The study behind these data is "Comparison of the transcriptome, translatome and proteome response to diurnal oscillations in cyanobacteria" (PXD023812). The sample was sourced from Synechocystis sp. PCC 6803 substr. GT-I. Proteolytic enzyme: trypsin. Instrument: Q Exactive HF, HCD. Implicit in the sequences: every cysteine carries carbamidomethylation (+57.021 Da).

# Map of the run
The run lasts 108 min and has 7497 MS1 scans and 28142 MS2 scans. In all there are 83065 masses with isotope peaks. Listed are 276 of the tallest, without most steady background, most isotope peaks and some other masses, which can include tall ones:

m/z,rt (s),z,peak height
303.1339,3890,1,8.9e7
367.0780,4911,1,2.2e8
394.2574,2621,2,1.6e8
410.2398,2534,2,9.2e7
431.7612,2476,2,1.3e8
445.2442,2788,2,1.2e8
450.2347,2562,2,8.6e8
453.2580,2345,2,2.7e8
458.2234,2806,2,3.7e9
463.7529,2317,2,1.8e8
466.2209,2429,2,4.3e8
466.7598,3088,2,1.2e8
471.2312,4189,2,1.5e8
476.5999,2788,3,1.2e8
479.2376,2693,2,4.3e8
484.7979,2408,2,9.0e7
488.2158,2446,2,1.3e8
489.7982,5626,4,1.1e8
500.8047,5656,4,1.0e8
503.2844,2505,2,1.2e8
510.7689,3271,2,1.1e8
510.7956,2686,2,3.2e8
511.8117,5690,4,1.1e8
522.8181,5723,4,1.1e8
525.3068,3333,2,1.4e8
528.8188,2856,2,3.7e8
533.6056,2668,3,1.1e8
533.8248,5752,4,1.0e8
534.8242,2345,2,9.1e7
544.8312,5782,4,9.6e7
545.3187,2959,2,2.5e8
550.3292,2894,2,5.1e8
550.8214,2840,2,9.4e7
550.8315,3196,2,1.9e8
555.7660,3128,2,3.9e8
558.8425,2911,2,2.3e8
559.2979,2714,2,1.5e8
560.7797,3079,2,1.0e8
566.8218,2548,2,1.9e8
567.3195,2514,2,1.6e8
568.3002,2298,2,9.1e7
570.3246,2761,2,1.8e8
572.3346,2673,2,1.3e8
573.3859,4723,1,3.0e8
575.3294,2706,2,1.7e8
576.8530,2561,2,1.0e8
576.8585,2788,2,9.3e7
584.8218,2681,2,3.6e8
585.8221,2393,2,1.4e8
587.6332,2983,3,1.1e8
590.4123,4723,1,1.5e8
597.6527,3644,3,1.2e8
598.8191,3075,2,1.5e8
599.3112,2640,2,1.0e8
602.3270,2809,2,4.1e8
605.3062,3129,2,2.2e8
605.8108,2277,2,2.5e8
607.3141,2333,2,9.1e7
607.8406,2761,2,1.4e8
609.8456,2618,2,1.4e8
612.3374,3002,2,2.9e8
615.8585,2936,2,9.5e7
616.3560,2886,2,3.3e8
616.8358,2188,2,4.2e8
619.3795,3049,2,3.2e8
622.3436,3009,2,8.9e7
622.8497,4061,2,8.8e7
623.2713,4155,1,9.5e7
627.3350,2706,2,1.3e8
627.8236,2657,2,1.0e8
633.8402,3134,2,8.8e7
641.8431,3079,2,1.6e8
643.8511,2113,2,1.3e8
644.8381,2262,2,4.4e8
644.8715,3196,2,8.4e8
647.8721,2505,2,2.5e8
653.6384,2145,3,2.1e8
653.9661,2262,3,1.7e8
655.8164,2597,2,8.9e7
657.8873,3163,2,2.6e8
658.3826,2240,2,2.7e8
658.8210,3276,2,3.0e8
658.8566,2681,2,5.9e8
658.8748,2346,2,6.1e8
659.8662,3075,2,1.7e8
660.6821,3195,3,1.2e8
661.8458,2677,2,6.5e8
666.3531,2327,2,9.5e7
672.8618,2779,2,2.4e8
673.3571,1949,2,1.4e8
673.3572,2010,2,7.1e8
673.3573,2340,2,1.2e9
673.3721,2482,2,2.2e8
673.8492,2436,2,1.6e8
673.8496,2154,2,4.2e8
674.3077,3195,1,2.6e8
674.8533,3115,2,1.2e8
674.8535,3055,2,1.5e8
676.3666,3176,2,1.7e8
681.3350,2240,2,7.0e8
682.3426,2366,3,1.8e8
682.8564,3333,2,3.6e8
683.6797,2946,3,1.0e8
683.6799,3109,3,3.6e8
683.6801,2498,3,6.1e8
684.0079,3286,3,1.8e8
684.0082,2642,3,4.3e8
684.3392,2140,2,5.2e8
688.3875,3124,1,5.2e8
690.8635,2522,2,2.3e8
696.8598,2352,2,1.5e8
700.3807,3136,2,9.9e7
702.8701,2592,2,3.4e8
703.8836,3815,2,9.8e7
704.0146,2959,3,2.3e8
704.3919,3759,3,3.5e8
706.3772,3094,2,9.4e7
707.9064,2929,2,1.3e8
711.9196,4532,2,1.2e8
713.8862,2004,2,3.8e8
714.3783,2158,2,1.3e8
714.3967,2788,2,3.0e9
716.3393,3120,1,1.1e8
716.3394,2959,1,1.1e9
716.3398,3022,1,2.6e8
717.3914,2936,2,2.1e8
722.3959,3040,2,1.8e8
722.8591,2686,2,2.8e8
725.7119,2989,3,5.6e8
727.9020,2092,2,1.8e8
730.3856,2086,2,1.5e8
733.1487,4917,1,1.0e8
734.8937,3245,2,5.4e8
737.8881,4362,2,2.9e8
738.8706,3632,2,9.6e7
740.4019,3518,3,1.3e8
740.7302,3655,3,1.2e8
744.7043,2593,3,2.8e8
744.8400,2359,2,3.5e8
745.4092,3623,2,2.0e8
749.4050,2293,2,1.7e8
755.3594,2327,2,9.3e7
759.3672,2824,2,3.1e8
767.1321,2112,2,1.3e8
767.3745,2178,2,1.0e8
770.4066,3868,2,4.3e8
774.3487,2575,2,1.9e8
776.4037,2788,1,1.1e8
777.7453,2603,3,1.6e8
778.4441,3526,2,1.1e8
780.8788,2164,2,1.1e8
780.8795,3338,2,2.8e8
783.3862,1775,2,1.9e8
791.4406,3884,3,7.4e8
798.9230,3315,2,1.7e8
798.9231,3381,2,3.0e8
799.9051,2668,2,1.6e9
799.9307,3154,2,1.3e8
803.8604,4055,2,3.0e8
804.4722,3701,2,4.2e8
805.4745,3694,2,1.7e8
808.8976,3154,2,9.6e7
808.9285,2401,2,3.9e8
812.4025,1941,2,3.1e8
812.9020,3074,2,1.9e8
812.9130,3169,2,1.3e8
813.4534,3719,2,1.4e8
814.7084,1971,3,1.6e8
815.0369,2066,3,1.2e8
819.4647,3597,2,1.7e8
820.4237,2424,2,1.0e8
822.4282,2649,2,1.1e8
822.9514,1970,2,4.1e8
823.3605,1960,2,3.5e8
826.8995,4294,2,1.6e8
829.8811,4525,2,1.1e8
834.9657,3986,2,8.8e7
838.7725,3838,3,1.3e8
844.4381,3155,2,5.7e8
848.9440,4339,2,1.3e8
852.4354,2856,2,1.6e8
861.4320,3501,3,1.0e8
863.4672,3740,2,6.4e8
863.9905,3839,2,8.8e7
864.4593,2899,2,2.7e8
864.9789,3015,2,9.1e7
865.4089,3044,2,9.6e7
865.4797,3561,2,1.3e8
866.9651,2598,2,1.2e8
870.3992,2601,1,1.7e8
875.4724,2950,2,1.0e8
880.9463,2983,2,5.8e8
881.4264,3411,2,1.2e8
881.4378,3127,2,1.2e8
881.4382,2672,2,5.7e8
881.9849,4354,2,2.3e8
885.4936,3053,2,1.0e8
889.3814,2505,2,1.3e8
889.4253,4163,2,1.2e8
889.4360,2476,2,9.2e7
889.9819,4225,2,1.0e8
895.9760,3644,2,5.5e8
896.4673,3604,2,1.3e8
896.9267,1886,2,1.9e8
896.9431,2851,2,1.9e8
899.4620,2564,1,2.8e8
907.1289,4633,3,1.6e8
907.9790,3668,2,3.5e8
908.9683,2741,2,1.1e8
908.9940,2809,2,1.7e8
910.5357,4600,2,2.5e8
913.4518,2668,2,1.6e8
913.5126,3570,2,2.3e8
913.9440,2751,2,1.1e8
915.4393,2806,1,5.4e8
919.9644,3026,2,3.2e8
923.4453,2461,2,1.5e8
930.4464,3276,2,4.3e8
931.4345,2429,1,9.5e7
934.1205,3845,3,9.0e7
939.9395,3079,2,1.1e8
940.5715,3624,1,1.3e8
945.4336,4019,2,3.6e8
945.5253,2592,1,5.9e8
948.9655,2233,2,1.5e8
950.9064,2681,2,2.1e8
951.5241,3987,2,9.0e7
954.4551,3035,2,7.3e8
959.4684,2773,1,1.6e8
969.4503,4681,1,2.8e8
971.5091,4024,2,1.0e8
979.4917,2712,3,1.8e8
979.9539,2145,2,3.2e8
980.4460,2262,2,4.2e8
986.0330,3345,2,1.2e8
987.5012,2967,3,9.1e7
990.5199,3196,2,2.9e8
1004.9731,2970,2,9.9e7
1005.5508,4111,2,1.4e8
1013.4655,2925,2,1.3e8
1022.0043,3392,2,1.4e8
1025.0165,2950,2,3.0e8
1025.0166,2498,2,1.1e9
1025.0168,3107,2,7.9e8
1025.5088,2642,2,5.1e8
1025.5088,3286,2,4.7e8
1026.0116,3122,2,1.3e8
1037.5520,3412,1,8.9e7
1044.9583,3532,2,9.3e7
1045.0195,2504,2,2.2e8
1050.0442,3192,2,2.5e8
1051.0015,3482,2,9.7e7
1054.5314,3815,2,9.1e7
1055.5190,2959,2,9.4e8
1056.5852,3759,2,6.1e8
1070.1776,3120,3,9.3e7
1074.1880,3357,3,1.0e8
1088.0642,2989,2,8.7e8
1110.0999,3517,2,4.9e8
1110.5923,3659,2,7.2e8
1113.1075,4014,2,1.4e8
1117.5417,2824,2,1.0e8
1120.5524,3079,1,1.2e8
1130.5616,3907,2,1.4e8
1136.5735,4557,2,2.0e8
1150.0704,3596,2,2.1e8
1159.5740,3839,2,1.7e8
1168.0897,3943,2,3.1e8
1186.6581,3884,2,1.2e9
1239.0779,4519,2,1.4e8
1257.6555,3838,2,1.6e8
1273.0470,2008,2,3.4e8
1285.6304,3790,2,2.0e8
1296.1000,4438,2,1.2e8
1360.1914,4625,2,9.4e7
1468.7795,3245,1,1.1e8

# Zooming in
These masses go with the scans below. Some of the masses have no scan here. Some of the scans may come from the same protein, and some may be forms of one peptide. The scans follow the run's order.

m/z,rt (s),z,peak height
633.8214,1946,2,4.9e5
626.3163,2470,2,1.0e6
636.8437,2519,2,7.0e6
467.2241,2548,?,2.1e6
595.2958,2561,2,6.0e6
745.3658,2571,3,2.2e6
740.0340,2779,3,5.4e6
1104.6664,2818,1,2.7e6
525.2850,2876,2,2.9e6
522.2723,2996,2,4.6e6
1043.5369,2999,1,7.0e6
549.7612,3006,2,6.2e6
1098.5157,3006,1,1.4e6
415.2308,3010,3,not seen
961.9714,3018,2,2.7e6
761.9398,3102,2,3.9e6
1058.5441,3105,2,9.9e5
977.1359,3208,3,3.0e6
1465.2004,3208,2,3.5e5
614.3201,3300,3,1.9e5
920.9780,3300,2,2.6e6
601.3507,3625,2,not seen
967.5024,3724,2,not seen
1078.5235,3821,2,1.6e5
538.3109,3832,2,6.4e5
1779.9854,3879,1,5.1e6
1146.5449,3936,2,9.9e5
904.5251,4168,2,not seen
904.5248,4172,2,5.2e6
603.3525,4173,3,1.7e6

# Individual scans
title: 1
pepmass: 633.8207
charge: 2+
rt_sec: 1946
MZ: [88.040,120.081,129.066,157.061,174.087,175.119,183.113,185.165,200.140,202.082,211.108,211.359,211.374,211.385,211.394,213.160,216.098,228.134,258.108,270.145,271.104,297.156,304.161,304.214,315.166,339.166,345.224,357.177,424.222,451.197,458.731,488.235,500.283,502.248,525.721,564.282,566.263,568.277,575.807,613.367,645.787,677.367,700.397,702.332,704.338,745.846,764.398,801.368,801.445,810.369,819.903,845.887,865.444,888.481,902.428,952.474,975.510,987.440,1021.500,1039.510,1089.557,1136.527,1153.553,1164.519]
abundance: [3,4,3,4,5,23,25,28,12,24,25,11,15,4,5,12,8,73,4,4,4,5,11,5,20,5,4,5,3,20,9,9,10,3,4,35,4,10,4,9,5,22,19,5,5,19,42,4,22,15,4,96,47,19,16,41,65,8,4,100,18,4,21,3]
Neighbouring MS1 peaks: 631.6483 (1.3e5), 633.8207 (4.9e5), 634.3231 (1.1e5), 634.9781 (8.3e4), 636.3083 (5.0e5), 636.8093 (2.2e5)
Rank 1: INSSTSLLM[+15.9949]ER, confident, 99%
Interpreted peaks: y1 175.12; y2 304.16; y3 451.20; y4 564.28; y5 677.37; y6 764.40; y7 865.44; y8 952.47; y9 1039.51; y10 1153.55; b2 228.13; b3 315.17; y4-CH4SO 500.28; y5-CH4SO 613.37; y6-CH4SO 700.40; y7-CH4SO 801.45; y7-H2O²⁺ 424.22; y8-CH4SO 888.48; y9-CH4SO 975.51; y9-H2O 1021.50; y10-CH4SO 1089.56; y10-NH3 1136.53; y10-H2O²⁺ 568.28; b2-NH3 211.11; b3-H2O 297.16; a2 200.14; NS-CO internal 174.09; NS internal 202.08

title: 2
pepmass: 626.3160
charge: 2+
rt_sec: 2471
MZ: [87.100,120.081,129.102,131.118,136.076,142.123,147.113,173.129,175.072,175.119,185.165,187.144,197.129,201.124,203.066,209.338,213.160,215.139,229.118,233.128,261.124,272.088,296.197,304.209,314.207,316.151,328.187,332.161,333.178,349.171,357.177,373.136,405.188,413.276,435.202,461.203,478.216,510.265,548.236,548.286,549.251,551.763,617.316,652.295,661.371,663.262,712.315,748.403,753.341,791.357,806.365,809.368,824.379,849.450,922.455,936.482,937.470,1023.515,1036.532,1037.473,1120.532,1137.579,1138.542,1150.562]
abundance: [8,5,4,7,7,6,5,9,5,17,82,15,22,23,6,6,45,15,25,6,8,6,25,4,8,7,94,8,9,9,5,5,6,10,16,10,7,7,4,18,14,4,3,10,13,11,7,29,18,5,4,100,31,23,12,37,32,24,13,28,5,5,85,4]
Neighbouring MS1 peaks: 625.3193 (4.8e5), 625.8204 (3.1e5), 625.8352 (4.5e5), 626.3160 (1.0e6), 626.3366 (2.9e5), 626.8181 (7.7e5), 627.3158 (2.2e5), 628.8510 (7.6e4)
Rank 1: IN[+0.9840]SSTSLLMER, confident, 99%
Interpreted peaks: y1 175.12; y3 435.20; y4 548.29; y5 661.37; y6 748.40; y7 849.45; y8 936.48; y9 1023.52; y10 1138.54; b2 229.12; b3 316.15; y10-H2O 1120.53; a2 201.12; p-H2O²⁺ 617.32; SLL-H2O internal 296.20; SLL internal 314.21

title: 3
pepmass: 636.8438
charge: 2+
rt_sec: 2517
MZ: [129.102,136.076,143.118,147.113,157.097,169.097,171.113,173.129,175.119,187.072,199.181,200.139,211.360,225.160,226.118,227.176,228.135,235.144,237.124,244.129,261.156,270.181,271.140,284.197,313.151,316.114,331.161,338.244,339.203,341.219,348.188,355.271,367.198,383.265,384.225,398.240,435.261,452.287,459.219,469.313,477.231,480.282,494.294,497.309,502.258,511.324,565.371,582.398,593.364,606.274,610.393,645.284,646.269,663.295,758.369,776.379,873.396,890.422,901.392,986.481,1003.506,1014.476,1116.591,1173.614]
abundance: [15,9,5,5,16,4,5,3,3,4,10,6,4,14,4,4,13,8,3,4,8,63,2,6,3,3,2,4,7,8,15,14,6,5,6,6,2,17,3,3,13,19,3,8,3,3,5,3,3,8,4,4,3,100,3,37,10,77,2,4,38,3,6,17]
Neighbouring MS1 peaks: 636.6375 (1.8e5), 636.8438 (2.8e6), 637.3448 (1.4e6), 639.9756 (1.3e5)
Rank 1: VGLLNIGEESNK, confident, 99%
Interpreted peaks: y1 147.11; y2 261.16; y3 348.19; y4 477.23; y5 606.27; y6 663.30; y7 776.38; y8 890.42; y9 1003.51; y9²⁺ 502.26; y10 1116.59; y11 1173.61; b2 157.10; b3 270.18; b4 383.27; b5 497.31; b6 610.39; y2-NH3 244.13; y3-NH3 331.16; y4-H2O 459.22; y6-H2O 645.28; y6-NH3 646.27; y7-H2O 758.37; y8-NH3 873.40; y9-NH3 986.48; b5-NH3 480.28; b6-NH3 593.36; a2 129.10; a4 355.27; a5 469.31; a6 582.40; GL-CO internal 143.12; GL internal 171.11; GE internal 187.07; LL-CO internal 199.18; LN-CO internal 200.14; LL internal 227.18; LN internal 228.14; GLL internal 284.20; GEE internal 316.11; LLN internal 341.22; GLLN internal 398.24

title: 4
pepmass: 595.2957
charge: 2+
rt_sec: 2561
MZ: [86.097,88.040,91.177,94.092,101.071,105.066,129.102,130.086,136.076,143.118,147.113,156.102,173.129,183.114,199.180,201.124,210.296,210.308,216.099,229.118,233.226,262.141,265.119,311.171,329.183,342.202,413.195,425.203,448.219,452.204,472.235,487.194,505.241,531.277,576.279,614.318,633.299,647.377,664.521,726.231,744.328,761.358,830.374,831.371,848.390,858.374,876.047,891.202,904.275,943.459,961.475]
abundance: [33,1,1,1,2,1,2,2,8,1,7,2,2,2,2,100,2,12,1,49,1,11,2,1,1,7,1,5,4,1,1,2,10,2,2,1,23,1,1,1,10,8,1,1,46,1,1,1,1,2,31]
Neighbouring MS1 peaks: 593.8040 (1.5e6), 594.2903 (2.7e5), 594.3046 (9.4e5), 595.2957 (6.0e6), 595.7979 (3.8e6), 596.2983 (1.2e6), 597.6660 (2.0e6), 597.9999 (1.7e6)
Rank 1: DILSQGAGWDK, confident, 99%
Interpreted peaks: y1 147.11; y2 262.14; y3 448.22; y4 505.24; y5 576.28; y6 633.30; y7 761.36; y8 848.39; y9 961.48; b2 229.12; b3 342.20; b6 614.32; y1-H2O 129.10; y1-NH3 130.09; y7-NH3 744.33; y8-H2O 830.37; y8-NH3 831.37; y9-H2O 943.46; y9-H2O²⁺ 472.24; a1 88.04; a2 201.12; SQ internal 216.10; LSQ-H2O internal 311.17; LSQ internal 329.18; L/I immonium 86.10; Q immonium 101.07

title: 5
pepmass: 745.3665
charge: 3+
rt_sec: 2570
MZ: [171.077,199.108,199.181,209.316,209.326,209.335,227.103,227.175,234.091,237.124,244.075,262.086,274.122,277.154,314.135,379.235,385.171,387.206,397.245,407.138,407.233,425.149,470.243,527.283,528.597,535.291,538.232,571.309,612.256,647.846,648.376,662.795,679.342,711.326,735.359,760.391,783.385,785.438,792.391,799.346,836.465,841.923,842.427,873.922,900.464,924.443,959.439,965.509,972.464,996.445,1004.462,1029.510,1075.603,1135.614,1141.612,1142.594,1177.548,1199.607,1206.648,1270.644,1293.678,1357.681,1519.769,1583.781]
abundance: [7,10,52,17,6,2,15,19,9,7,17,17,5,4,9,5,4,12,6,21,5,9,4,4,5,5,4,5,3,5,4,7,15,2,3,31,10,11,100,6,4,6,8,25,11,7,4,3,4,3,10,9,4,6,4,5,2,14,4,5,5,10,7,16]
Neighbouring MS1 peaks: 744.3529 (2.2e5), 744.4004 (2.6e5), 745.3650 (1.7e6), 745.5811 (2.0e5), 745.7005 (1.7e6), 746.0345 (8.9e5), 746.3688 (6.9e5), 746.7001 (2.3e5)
Rank 1: LLCTYPESAGLEDHLQM[+15.9949]IK, confident, 99%
Interpreted peaks: y3 407.23; y4 535.29; y5 648.38; y6 785.44; y7 900.46; y8 1029.51; y9 1142.59; y10 1199.61; y11 1270.64; y12 1357.68; y12²⁺ 679.34; y14 1583.78; y14²⁺ 792.39; y15²⁺ 873.92; y16²⁺ 924.44; y17²⁺ 1004.46; b2 227.18; b3 387.21; y7-CH4SO 836.47; y8-CH4SO 965.51; y10-CH4SO 1135.61; y11-CH4SO 1206.65; y12-CH4SO 1293.68; y13-NH3²⁺ 735.36; y14-CH4SO 1519.77; y14-CH4SO²⁺ 760.39; y14-H2O²⁺ 783.39; y15-CH4SO²⁺ 841.92; y17-CH4SO²⁺ 972.46; b4-H2O 470.24; a2 199.18; PE-CO internal 199.11; PE internal 227.10; CT-CO internal 234.09; CT-H2O internal 244.08; CT internal 262.09; LC internal 274.12; PES internal 314.14; PESA internal 385.17; CTY-H2O internal 407.14; CTY internal 425.15; LCTY internal 538.23; y15-CH4SO²⁺ iso1 842.43

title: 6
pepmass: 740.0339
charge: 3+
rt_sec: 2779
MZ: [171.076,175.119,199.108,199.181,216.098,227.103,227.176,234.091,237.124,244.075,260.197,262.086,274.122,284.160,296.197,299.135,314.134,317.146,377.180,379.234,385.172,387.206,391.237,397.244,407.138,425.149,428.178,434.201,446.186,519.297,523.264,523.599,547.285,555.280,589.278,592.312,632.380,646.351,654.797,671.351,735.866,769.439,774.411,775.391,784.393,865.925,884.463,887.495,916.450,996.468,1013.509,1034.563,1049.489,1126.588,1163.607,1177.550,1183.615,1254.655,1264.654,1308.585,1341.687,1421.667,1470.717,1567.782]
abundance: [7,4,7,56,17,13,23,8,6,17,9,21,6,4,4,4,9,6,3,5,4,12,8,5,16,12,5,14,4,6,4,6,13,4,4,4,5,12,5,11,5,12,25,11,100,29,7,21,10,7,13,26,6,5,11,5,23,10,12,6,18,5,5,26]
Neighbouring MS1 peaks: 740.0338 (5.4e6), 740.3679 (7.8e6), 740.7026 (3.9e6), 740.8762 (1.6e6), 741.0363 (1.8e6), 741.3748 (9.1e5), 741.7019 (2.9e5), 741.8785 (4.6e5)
Compared with scan 5, this peptide measures about 16.00 Da lighter. The peaks in common include that scan's b2 and b3. Moved by the same mass: scan 5's y3 to 391.24, y4 to 519.30, y5 to 632.38, y6 to 769.44, y7 to 884.46.
Rank 1: LLCTYPESAGLEDHLQMIK, confident, 99%
Interpreted peaks: y2 260.20; y3 391.24; y4 519.30; y5 632.38; y6 769.44; y7 884.46; y8 1013.51; y9 1126.59; y10 1183.62; y10²⁺ 592.31; y11 1254.66; y12 1341.69; y12²⁺ 671.35; y13 1470.72; y13²⁺ 735.87; y14 1567.78; y14²⁺ 784.39; y15²⁺ 865.93; y16²⁺ 916.45; y17²⁺ 996.47; b2 227.18; b3 387.21; y14-H2O²⁺ 775.39; a2 199.18; PE-CO internal 199.11; SAG internal 216.10; PE internal 227.10; CT-CO internal 234.09; CT-H2O internal 244.08; CT internal 262.09; LC internal 274.12; PES internal 314.13; PESA internal 385.17; CTY-H2O internal 407.14; CTY internal 425.15; PESAGL internal 555.28

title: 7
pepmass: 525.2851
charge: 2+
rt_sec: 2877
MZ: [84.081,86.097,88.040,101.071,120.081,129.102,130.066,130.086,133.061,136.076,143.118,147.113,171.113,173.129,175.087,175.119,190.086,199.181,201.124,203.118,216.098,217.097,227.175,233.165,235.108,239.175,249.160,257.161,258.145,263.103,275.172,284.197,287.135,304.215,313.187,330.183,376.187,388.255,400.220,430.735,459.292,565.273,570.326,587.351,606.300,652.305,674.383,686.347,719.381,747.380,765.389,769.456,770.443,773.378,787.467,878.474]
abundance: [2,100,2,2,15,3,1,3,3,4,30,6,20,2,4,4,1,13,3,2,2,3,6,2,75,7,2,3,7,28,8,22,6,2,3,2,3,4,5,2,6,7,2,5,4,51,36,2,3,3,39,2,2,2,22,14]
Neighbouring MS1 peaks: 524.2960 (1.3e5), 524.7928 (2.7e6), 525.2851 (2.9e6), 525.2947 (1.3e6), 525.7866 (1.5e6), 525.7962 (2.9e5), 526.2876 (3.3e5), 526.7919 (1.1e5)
Rank 1: DFLSQALQK, confident, 99%
Interpreted peaks: y1 147.11; y2 275.17; y3 388.26; y4 459.29; y5 587.35; y6 674.38; y7 787.47; b2 263.10; b3 376.19; y1-H2O 129.10; y1-NH3 130.09; y2-H2O 257.16; y2-NH3 258.15; y5-NH3 570.33; y7-H2O 769.46; y7-NH3 770.44; a1 88.04; a2 235.11; LS-CO internal 173.13; LS internal 201.12; SQ internal 216.10; SQA internal 287.14; QAL internal 313.19; LSQA internal 400.22; K-NH3 immonium 84.08; L/I immonium 86.10; Q immonium 101.07; F immonium 120.08

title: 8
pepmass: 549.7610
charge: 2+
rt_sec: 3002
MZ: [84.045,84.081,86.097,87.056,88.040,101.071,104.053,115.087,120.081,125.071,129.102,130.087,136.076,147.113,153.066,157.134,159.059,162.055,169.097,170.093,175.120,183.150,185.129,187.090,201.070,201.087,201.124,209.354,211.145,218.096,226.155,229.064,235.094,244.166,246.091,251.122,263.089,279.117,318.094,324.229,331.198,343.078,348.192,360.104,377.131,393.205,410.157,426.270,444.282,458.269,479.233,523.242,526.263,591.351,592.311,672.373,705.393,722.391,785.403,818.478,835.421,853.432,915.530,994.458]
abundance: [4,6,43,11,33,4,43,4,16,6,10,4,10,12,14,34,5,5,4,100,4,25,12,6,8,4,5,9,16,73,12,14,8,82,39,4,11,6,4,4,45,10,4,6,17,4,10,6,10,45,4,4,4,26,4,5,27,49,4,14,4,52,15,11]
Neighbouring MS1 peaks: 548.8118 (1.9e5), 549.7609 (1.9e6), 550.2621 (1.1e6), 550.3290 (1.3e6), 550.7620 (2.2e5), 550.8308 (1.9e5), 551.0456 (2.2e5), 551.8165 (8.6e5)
Rank 1: NMMMFLSPK, confident, 99%
Interpreted peaks: y1 147.11; y2 244.17; y3 331.20; y4 444.28; y5 591.35; y6 722.39; y7 853.43; b2 246.09; b3 377.13; y1-H2O 129.10; y1-NH3 130.09; y2-H2O 226.16; y4-H2O 426.27; y7-H2O 835.42; b2-NH3 229.06; b3-NH3 360.10; a1 87.06; a2 218.10; LS internal 201.12; MM-CO internal 235.09; MF-CO internal 251.12; MM internal 263.09; MF internal 279.12; FLS internal 348.19; MMF internal 410.16; MFLS internal 479.23; MMFL internal 523.24; K-NH3 immonium 84.08; L/I immonium 86.10; M immonium 104.05; F immonium 120.08

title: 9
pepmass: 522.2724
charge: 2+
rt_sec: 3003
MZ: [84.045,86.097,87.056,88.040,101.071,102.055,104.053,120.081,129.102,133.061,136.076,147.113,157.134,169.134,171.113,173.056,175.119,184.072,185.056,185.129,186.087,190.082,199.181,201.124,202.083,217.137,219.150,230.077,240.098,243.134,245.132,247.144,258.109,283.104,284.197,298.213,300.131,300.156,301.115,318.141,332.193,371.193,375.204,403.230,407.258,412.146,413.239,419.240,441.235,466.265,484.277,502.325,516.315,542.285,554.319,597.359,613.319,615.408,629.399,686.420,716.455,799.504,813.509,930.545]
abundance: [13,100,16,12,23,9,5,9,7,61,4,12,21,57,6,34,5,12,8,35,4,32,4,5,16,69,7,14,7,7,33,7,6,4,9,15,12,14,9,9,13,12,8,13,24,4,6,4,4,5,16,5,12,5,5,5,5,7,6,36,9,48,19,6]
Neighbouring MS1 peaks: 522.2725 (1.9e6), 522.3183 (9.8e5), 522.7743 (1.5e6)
Rank 1: LALADLEQGN, confident, 99%
Interpreted peaks: y1 133.06; y2 190.08; y3 318.14; b2 185.13; b3 298.21; b5 484.28; b6 597.36; y2-NH3 173.06; y3-H2O 300.13; y3-NH3 301.12; b5-H2O 466.27; a2 157.13; LAD internal 300.16; LEQ internal 371.19; LADL internal 413.24; E-H2O immonium 84.05; L/I immonium 86.10; N immonium 87.06; D immonium 88.04; Q immonium 101.07; E immonium 102.06
Probably mixed in: LMLGLLAGQK (2+, m/z 522.32): y1 147.11; b2 245.13; y3 332.19; y4 403.23; y5 516.32; y6 629.40; y7 686.42; y8 799.50; y9 930.55

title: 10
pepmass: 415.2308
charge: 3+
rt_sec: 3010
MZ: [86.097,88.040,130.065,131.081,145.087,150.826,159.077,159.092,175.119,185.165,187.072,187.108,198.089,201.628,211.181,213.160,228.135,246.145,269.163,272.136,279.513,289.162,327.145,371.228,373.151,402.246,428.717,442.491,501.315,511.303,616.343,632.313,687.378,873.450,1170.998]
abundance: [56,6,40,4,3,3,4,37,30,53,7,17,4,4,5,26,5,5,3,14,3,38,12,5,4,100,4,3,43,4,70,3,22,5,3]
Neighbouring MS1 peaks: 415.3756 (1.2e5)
Rank 1: VIGTWADVLNR, confident, 99%
Interpreted peaks: y1 175.12; y2 289.16; y2²⁺ 145.09; y3 402.25; y3²⁺ 201.63; y4 501.32; y5 616.34; y6 687.38; y7 873.45; b2 213.16; b4 371.23; y2-NH3 272.14; y7-NH3²⁺ 428.72; a2 185.17; GT-CO internal 131.08; GT internal 159.08; AD internal 187.07; LN internal 228.14; WAD internal 373.15; L/I immonium 86.10; D immonium 88.04; W immonium 159.09

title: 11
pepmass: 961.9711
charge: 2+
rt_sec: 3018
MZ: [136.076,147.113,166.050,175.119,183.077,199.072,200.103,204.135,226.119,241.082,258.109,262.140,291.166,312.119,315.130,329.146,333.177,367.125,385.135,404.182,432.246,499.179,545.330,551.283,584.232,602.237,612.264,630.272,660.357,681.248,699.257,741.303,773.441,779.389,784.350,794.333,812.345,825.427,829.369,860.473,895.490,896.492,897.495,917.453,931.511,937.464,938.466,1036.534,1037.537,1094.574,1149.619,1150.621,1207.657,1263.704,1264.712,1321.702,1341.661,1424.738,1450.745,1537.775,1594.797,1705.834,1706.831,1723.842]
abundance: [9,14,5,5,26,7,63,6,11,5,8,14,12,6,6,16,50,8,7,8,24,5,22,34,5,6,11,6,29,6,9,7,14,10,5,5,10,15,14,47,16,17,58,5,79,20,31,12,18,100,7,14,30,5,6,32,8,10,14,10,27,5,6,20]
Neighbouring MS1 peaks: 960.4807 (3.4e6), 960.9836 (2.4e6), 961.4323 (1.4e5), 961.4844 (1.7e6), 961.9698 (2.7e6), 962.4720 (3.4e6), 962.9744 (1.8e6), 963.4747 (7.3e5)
Rank 1: AQEGSENLYASIDLVADK, confident, 99%
Interpreted peaks: y1 147.11; y2 262.14; y3 333.18; y4 432.25; y5 545.33; y6 660.36; y7 773.44; y8 860.47; y9 931.51; y10 1094.57; y11 1207.66; y12 1321.70; y13 1450.75; y14 1537.78; y15 1594.80; y16 1723.84; b2 200.10; b3 329.15; b6 602.24; b8 829.37; y16-H2O 1705.83; y17-H2O²⁺ 917.45; b2-NH3 183.08; b3-NH3 312.12; b6-H2O 584.23; b7-NH3 699.26; b8-NH3 812.35; QE internal 258.11; QEG internal 315.13; Y immonium 136.08; y16-H2O iso1 1706.83
Probably mixed in: ANSPQCLLVGSLEPYSGK (2+, m/z 960.48): y2 204.14; y3 291.17; y5 551.28; y9 937.46; y10 1036.53; y11 1149.62

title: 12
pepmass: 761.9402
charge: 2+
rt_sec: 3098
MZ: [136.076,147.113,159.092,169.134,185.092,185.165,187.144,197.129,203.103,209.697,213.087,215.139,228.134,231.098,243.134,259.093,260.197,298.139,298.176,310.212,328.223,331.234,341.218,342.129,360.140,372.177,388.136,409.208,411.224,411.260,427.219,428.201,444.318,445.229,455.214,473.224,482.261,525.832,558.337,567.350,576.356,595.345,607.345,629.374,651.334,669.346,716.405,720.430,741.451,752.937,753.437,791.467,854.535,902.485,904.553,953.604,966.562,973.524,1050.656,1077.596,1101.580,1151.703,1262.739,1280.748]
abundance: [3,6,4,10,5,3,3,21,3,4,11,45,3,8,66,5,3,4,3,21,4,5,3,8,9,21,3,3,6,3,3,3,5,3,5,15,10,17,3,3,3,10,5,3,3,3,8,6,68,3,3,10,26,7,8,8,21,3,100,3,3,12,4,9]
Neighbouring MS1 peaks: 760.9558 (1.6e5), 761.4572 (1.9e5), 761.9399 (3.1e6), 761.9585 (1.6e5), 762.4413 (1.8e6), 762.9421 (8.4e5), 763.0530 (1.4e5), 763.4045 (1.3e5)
Rank 1: LEETPVLPAEIAIK, confident, 99%
Interpreted peaks: y1 147.11; y2 260.20; y3 331.23; y4 444.32; y7 741.45; y8 854.54; y9 953.60; y10 1050.66; y10²⁺ 525.83; y11 1151.70; y11²⁺ 576.36; y12 1280.75; b2 243.13; b3 372.18; b4 473.22; b6 669.35; y11-H2O²⁺ 567.35; y12-H2O 1262.74; b4-H2O 455.21; b6-H2O 651.33; a2 215.14; a4 445.23; p-H2O²⁺ 752.94; PV-CO internal 169.13; PV internal 197.13; ET-CO internal 203.10; ET-H2O internal 213.09; ET internal 231.10; EE internal 259.09; PAE internal 298.14; TPV internal 298.18; PVL internal 310.21; EET-H2O internal 342.13; EET internal 360.14; LPAE internal 411.22; TPVL internal 411.26; ETPV internal 427.22; PAEIA internal 482.26; PAEIAI internal 595.35; PVLPAE internal 607.35; p-H2O²⁺ iso1 753.44

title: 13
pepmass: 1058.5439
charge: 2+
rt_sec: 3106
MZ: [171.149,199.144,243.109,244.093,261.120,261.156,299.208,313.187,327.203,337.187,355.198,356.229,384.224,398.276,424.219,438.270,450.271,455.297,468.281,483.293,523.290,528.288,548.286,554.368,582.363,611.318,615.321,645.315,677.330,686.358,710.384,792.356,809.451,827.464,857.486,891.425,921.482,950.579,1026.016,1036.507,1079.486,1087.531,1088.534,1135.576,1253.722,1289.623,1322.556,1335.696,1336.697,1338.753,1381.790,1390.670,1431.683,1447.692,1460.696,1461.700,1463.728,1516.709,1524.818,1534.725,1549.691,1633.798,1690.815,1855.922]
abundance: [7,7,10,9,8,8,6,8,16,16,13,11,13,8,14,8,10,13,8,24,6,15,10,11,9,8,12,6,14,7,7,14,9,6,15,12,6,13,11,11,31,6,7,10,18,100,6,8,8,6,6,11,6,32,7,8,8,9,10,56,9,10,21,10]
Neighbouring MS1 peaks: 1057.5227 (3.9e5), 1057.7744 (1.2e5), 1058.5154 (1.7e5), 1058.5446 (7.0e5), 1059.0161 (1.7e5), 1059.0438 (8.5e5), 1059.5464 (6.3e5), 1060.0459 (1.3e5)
Rank 1: VVGGLGVSGTPIGMVDEGCAIK, confident, 99%
Interpreted peaks: y5 548.29; y6 677.33; y7 792.36; y8 891.43; y10 1079.49; y12 1289.62; y12²⁺ 645.32; y13 1390.67; y14 1447.69; y15 1534.73; y16 1633.80; y17 1690.82; b2 199.14; b4 313.19; b6 483.29; b7 582.36; b10 827.46; y15-H2O 1516.71; b10-H2O 809.45; a2 171.15; a6 455.30; a7 554.37; VGGL internal 327.20

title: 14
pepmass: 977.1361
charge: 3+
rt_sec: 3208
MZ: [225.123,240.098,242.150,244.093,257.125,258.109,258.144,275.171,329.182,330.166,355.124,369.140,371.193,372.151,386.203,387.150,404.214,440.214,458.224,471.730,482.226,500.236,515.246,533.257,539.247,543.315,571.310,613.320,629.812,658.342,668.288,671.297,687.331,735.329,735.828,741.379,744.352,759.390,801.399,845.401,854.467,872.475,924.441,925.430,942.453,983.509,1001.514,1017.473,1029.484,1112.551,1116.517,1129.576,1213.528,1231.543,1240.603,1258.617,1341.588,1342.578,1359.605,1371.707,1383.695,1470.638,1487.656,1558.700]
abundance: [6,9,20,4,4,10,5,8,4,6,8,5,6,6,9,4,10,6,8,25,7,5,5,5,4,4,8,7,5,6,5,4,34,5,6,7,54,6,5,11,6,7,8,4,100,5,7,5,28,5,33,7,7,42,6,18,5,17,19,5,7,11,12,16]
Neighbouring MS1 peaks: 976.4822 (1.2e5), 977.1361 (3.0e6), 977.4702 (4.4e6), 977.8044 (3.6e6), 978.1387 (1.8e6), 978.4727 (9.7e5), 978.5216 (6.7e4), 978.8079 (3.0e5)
Rank 1: LQSELSTLEQELAQQDSSPTGPGEEQK, confident, 99%
Interpreted peaks: y2 275.17; y3 404.21; y4 533.26; y6 687.33; y7 744.35; y8 845.40; y9 942.45; y9²⁺ 471.73; y10 1029.48; y10²⁺ 515.25; y11 1116.52; y12 1231.54; y13 1359.61; y14 1487.66; y15 1558.70; b2 242.15; b3 329.18; b4 458.22; b5 571.31; b6 658.34; b7 759.39; b8 872.48; b9 1001.51; b10 1129.58; b11 1258.62; b12 1371.71; y2-NH3 258.14; y3-H2O 386.20; y9-H2O 924.44; y9-NH3 925.43; y12-H2O 1213.53; y13-H2O 1341.59; y13-NH3 1342.58; y13-H2O²⁺ 671.30; y14-NH3 1470.64; y14-H2O²⁺ 735.33; y14-NH3²⁺ 735.83; b2-NH3 225.12; b4-H2O 440.21; b7-H2O 741.38; b8-H2O 854.47; b9-H2O 983.51; b10-NH3 1112.55; b11-H2O 1240.60; a5 543.32; EQ-H2O internal 240.10; QD internal 244.09; QQ internal 257.13; EQ internal 258.11; SEL internal 330.17; EQE-H2O internal 369.14; LEQ internal 371.19; QQD internal 372.15; EQE internal 387.15; LEQE internal 500.24; PTGPGE internal 539.25

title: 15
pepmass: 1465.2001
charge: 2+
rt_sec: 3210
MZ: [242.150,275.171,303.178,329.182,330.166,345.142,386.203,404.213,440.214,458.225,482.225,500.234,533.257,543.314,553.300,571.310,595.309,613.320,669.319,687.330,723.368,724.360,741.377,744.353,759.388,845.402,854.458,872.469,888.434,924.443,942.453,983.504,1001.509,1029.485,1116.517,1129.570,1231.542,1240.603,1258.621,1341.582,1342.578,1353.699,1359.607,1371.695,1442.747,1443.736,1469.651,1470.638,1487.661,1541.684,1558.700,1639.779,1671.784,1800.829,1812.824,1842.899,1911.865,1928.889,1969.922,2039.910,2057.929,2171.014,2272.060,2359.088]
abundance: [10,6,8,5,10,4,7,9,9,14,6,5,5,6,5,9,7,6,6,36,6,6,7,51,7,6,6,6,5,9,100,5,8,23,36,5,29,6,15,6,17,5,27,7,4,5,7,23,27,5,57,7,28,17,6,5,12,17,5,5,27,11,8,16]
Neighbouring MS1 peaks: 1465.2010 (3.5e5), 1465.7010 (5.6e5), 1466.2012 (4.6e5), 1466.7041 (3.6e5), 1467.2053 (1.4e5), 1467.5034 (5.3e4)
The same neutral mass as scan 14, in a different charge state and at about the same time. Shared peaks include scan 14's y8, y9, y10, y11, y12, y13, y14 and y15.
Rank 1: LQSELSTLEQELAQQDSSPTGPGEEQK, confident, 99%
Interpreted peaks: y2 275.17; y3 404.21; y4 533.26; y6 687.33; y7 744.35; y8 845.40; y9 942.45; y10 1029.49; y11 1116.52; y12 1231.54; y13 1359.61; y14 1487.66; y15 1558.70; y16 1671.78; y17 1800.83; y18 1928.89; y19 2057.93; y20 2171.01; y21 2272.06; y22 2359.09; b2 242.15; b3 329.18; b4 458.23; b5 571.31; b7 759.39; b8 872.47; b9 1001.51; b10 1129.57; b11 1258.62; b12 1371.70; b13 1442.75; y3-H2O 386.20; y6-H2O 669.32; y9-H2O 924.44; y13-H2O 1341.58; y13-NH3 1342.58; y14-H2O 1469.65; y14-NH3 1470.64; y15-NH3 1541.68; y18-NH3 1911.87; y19-H2O 2039.91; b4-H2O 440.21; b5-H2O 553.30; b7-H2O 741.38; b8-H2O 854.46; b9-H2O 983.50; b11-H2O 1240.60; b12-H2O 1353.70; b18-H2O 1969.92; a5 543.31; SEL internal 330.17; QSE internal 345.14; LEQE internal 500.23

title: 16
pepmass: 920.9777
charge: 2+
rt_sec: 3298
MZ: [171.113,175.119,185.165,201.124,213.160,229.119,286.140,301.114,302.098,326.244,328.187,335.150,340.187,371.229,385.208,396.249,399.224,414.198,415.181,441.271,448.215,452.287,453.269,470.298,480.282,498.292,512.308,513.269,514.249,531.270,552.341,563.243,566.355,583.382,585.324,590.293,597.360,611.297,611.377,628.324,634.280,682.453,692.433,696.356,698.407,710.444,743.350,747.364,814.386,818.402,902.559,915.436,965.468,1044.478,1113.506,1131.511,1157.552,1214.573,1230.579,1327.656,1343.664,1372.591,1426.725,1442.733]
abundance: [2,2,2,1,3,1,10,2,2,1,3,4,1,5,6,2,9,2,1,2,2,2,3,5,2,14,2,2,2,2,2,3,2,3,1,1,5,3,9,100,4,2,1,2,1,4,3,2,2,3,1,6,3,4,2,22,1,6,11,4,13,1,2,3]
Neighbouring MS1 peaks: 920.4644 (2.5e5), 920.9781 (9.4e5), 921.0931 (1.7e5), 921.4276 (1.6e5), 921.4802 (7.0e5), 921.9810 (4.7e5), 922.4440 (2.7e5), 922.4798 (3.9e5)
Rank 1: GLDLVLVSETADPPVCR, confident, 99%
Interpreted peaks: y1 175.12; y2 335.15; y4 531.27; y5 628.32; y6 743.35; y7 814.39; y8 915.44; y9 1044.48; y10 1131.51; y11 1230.58; y12 1343.66; y13 1442.73; b2 171.11; b3 286.14; b4 399.22; b5 498.29; b6 611.38; b7 710.44; y4-NH3 514.25; y5-NH3 611.30; y10-H2O 1113.51; b5-H2O 480.28; b7-H2O 692.43; a4 371.23; a5 470.30; a6 583.38; a7 682.45; LV-CO internal 185.17; LD-CO internal 201.12; LV internal 213.16; LD internal 229.12; LVL internal 326.24; DLV internal 328.19; LDLV internal 441.27

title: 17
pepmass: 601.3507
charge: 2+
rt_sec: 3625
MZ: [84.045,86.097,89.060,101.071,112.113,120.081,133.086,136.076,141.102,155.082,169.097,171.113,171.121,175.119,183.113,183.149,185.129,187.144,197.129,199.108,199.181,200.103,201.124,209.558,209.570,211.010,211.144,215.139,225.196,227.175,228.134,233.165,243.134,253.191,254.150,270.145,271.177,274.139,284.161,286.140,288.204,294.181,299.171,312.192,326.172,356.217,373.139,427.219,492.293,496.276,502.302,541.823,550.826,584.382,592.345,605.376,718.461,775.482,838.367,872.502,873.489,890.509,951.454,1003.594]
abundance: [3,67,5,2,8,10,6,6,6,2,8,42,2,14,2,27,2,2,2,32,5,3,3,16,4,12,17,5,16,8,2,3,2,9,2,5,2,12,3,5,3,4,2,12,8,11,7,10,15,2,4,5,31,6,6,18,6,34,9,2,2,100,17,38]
Rank 1: TPLN[+0.9840]GIIGFLR, confident, 99%
Interpreted peaks: y1 175.12; y2 288.20; y4 492.29; y5 605.38; y6 718.46; y7 775.48; y8 890.51; y9 1003.59; y9²⁺ 502.30; y10²⁺ 550.83; b2 199.11; b3 312.19; b4 427.22; y2-NH3 271.18; y8-NH3 873.49; b3-H2O 294.18; a2 171.11; p-H2O²⁺ 592.35; PL-CO internal 183.15; II-CO internal 199.18; PL internal 211.14; II internal 227.18; LN[+0.9840]G internal 286.14; PLN[+0.9840] internal 326.17; PLN[+0.9840]GI internal 496.28; L/I immonium 86.10; F immonium 120.08

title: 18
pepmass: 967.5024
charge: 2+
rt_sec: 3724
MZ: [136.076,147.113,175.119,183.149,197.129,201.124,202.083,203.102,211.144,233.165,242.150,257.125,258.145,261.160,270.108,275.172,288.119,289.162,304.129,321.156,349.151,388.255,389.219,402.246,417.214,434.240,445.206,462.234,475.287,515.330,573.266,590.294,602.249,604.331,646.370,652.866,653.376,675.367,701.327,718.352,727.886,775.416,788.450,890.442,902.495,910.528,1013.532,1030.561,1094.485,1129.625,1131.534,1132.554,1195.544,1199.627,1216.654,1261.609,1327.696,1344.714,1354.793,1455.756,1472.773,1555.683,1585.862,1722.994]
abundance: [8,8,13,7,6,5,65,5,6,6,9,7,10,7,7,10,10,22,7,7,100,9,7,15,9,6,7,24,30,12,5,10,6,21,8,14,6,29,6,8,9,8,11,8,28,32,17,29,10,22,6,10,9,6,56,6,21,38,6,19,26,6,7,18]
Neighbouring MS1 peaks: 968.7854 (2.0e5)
Rank 1: SNFLQQSVQNLAESLQK, confident, 99%
Interpreted peaks: y1 147.11; y2 275.17; y3 388.26; y4 475.29; y5 604.33; y6 675.37; y7 788.45; y8 902.50; y9 1030.56; y10 1129.63; y11 1216.65; y12 1344.71; y13 1472.77; y14 1585.86; b2 202.08; b3 349.15; b4 462.23; b5 590.29; b6 718.35; y2-NH3 258.15; y9-NH3 1013.53; y11-NH3 1199.63; y12-NH3 1327.70; y13-NH3 1455.76; y13-H2O²⁺ 727.89; b4-NH3 445.21; b5-NH3 573.27; b6-NH3 701.33; a3 321.16; a4 434.24; SL internal 201.12; FL-CO internal 233.17; LQ internal 242.15; QQ internal 257.13; FL internal 261.16; AES-H2O internal 270.11; AES internal 288.12; FLQ internal 389.22

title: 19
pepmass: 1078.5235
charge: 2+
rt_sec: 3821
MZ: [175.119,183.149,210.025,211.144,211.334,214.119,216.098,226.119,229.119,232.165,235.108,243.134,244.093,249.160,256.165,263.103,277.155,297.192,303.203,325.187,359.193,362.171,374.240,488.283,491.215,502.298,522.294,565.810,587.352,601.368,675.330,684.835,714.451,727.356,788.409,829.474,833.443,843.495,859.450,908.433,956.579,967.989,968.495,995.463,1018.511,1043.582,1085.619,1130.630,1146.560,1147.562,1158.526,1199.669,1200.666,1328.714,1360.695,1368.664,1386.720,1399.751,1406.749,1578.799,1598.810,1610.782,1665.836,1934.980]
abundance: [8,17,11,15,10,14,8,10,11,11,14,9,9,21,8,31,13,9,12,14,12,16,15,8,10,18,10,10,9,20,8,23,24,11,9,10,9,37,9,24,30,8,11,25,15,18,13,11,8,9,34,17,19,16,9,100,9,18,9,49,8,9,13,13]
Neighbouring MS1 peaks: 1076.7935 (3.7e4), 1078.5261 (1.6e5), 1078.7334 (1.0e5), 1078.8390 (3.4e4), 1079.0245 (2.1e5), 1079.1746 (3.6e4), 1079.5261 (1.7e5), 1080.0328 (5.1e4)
Rank 1: DFVESPLPIYSPAECLYR, confident, 99%
Interpreted peaks: y1 175.12; y7 908.43; y8 995.46; y9 1158.53; y11 1368.66; y11²⁺ 684.84; y13 1578.80; y14 1665.84; b2 263.10; b3 362.17; b4 491.22; a2 235.11

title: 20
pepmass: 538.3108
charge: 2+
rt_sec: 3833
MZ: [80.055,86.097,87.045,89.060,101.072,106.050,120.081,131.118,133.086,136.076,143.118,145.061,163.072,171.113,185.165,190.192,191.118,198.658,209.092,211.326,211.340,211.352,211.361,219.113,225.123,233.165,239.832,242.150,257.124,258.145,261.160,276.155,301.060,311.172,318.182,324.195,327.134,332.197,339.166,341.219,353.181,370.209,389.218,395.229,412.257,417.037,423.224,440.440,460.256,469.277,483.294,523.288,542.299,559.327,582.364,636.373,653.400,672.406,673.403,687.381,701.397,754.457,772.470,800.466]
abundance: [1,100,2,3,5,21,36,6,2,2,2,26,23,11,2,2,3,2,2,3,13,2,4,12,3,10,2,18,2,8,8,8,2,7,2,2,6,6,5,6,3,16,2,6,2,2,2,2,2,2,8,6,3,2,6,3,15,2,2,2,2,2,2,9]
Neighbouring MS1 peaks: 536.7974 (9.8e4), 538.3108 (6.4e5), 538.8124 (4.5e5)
Rank 1: LQQLVAFLGS, confident, 99%
Interpreted peaks: y1 106.05; y2 163.07; y3 276.16; y4 423.22; b2 242.15; b3 370.21; b4 483.29; b5 582.36; b6 653.40; b7 800.47; y2-H2O 145.06; y3-H2O 258.15; b2-NH3 225.12; b3-NH3 353.18; b6-NH3 636.37; a7 772.47; VA-CO internal 143.12; VA internal 171.11; AF-CO internal 191.12; AF internal 219.11; FL-CO internal 233.17; QQ internal 257.12; FL internal 261.16; VAF internal 318.18; AFL internal 332.20; QLV internal 341.22; AFLG internal 389.22; QLVA internal 412.26; QQLV internal 469.28; L/I immonium 86.10; Q immonium 101.07; F immonium 120.08

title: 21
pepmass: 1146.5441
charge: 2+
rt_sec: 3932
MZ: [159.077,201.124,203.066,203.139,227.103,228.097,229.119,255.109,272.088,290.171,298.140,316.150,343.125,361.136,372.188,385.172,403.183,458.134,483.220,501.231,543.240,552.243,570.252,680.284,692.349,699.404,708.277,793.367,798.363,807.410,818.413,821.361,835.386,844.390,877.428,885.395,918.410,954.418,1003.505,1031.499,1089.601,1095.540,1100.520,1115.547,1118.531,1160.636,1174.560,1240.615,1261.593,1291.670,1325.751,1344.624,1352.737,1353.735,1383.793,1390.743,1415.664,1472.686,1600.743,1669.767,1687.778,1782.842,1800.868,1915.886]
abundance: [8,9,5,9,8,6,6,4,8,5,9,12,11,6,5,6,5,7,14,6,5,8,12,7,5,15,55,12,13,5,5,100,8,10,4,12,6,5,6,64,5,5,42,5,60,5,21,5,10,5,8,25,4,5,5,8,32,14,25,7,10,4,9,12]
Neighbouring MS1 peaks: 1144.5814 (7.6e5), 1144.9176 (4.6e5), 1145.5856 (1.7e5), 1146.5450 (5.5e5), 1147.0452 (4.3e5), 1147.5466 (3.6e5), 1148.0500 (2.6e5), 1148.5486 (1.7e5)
Rank 1: [-17.0265]-QECGLHLPLSPEAGQSLDSSAL, confident, 99%
Interpreted peaks: y2 203.14; y3 290.17; y7 692.35; y9 877.43; y12 1174.56; y13 1261.59; b4 458.13; b6 708.28; b7 821.36; b8 918.41; b9 1031.50; b10 1118.53; b12 1344.62; b13 1415.66; b14 1472.69; b15 1600.74; b16 1687.78; b16²⁺ 844.39; b17 1800.87; b18 1915.89; b10-H2O 1100.52; b16-H2O 1669.77; b16-H2O²⁺ 835.39; b17-H2O 1782.84; a6 680.28; a7 793.37; a9 1003.51; SA internal 159.08; LS internal 201.12; DS internal 203.07; PE internal 227.10; LD internal 229.12; PEA internal 298.14; SLD internal 316.15; DSSA internal 361.14; SPEA internal 385.17; SLDS internal 403.18; PEAGQ internal 483.22; PEAGQS internal 570.25

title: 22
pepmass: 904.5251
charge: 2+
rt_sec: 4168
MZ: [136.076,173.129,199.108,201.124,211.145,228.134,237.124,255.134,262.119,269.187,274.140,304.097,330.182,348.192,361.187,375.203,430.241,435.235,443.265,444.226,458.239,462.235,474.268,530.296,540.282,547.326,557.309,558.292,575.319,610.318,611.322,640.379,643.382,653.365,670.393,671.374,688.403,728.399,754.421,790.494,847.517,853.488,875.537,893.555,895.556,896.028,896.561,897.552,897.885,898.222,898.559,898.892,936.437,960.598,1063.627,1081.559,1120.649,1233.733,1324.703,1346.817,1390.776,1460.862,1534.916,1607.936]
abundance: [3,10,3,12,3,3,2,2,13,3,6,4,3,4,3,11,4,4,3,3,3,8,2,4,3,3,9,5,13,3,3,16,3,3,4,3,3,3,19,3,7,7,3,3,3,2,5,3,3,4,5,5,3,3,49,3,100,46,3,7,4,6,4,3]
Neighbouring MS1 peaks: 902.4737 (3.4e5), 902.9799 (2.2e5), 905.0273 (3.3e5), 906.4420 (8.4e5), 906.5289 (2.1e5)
Rank 1: TVFNLLGPLVNPLRPTG, confident, 99%
Interpreted peaks: y3 274.14; y4 430.24; y6 640.38; y7 754.42; y8 853.49; y10 1063.63; y11 1120.65; y12 1233.73; y13 1346.82; y14 1460.86; y15 1607.94; b2 201.12; b3 348.19; b4 462.24; b5 575.32; b6 688.40; b14 1534.92; b3-H2O 330.18; b4-H2O 444.23; b5-H2O 557.31; b5-NH3 558.29; b6-H2O 670.39; b6-NH3 671.37; b7-NH3 728.40; a2 173.13; a5 547.33; PT internal 199.11; PL internal 211.15; NL internal 228.13; FN internal 262.12; VFN internal 361.19; FNL internal 375.20; VFNL internal 474.27

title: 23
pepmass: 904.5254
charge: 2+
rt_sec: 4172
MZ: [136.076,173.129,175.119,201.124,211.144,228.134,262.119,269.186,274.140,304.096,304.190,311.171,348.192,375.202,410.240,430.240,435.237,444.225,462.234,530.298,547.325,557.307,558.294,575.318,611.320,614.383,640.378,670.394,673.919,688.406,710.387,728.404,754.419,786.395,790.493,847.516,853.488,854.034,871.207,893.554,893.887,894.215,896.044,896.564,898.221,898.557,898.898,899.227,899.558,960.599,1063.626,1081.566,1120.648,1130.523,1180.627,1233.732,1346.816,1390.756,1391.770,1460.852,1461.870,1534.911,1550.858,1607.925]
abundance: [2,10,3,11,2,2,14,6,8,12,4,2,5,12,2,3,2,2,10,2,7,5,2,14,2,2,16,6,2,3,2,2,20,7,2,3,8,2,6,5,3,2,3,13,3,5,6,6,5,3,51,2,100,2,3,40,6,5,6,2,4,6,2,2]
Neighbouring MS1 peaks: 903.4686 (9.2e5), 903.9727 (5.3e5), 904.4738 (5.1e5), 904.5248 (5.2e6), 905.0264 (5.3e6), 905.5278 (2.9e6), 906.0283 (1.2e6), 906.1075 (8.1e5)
The same precursor as scan 22 and at about the same time. The peaks in common include scan 22's y7, y8, y10, y11, y12, y13, y14 and y15.
Rank 1: TVFNLLGPLVNPLRPTG, confident, 99%
Interpreted peaks: y3 274.14; y4 430.24; y6 640.38; y7 754.42; y8 853.49; y10 1063.63; y11 1120.65; y12 1233.73; y13 1346.82; y14 1460.85; y15 1607.93; b2 201.12; b3 348.19; b4 462.23; b5 575.32; b6 688.41; b14 1534.91; b4-H2O 444.23; b5-H2O 557.31; b5-NH3 558.29; b6-H2O 670.39; b7-NH3 728.40; a2 173.13; a5 547.33; PL internal 211.14; NL internal 228.13; FN internal 262.12; VNP internal 311.17; FNL internal 375.20

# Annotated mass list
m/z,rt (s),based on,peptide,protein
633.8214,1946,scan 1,INSSTSLLM[+15.9949]ER,plsX
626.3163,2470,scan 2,IN[+0.9840]SSTSLLMER,plsX
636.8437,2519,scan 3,VGLLNIGEESNK,plsX
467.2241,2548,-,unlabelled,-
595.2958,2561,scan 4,DILSQGAGWDK,trpD
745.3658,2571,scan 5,LLCTYPESAGLEDHLQM[+15.9949]IK,kaiC1
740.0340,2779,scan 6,LLCTYPESAGLEDHLQMIK,kaiC1
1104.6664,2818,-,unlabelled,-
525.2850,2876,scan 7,DFLSQALQK,Sll1884 protein (P74121)
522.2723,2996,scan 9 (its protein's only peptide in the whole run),LALADLEQGN,Sll1620 protein (P73730) (rests on one peptide)
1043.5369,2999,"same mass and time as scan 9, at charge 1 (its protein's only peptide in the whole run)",LALADLEQGN,Sll1620 protein (P73730) (rests on one peptide)
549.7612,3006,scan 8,NMMMFLSPK,infC
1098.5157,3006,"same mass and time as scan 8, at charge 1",NMMMFLSPK,infC
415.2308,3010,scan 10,VIGTWADVLNR,psbA2
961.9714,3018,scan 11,AQEGSENLYASIDLVADK,hpf
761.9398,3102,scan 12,LEETPVLPAEIAIK,Sll1307 protein (P73596)
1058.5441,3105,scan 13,VVGGLGVSGTPIGMVDEGCAIK,Sll1307 protein (P73596)
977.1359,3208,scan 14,LQSELSTLEQELAQQDSSPTGPGEEQK,Slr1686 protein (P74282)
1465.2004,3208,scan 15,LQSELSTLEQELAQQDSSPTGPGEEQK,Slr1686 protein (P74282)
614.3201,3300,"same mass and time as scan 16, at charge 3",GLDLVLVSETADPPVCR,infC
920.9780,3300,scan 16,GLDLVLVSETADPPVCR,infC
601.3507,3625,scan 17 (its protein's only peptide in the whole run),TPLN[+0.9840]GIIGFLR,Circadian input-output histidine kinase CikA (P74115) (rests on one peptide)
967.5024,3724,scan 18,SNFLQQSVQNLAESLQK,cry
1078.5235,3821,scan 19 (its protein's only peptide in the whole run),DFVESPLPIYSPAECLYR,Slr8014 protein (Q6ZE78) (rests on one peptide)
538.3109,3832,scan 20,LQQLVAFLGS,trpD
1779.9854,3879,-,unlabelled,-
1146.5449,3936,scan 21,[-17.0265]-QECGLHLPLSPEAGQSLDSSAL,cysH
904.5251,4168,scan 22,TVFNLLGPLVNPLRPTG,trpD
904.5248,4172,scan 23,TVFNLLGPLVNPLRPTG,trpD
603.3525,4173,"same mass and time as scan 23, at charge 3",TVFNLLGPLVNPLRPTG,trpD

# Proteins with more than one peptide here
- Scans 1, 2 and 3: 2 peptides of Phosphate acyltransferase (plsX, P73950). These scans cover residues 180-191 and 329-339 of its 348 residues.
- Scans 4, 20, 22 and 23: 3 peptides of Anthranilate phosphoribosyltransferase (trpD, P73617). These scans cover residues 182-198 and 328-348 of its 348 residues.
- Scans 8 and 16: 2 peptides of Translation initiation factor IF-3 (infC, P72874). These scans cover residues 49-65 and 167-175 of its 177 residues.
- Scans 12 and 13: 2 peptides of Sll1307 protein (sll1307, P73596). These scans cover residues 25-38 and 144-165 of its 175 residues.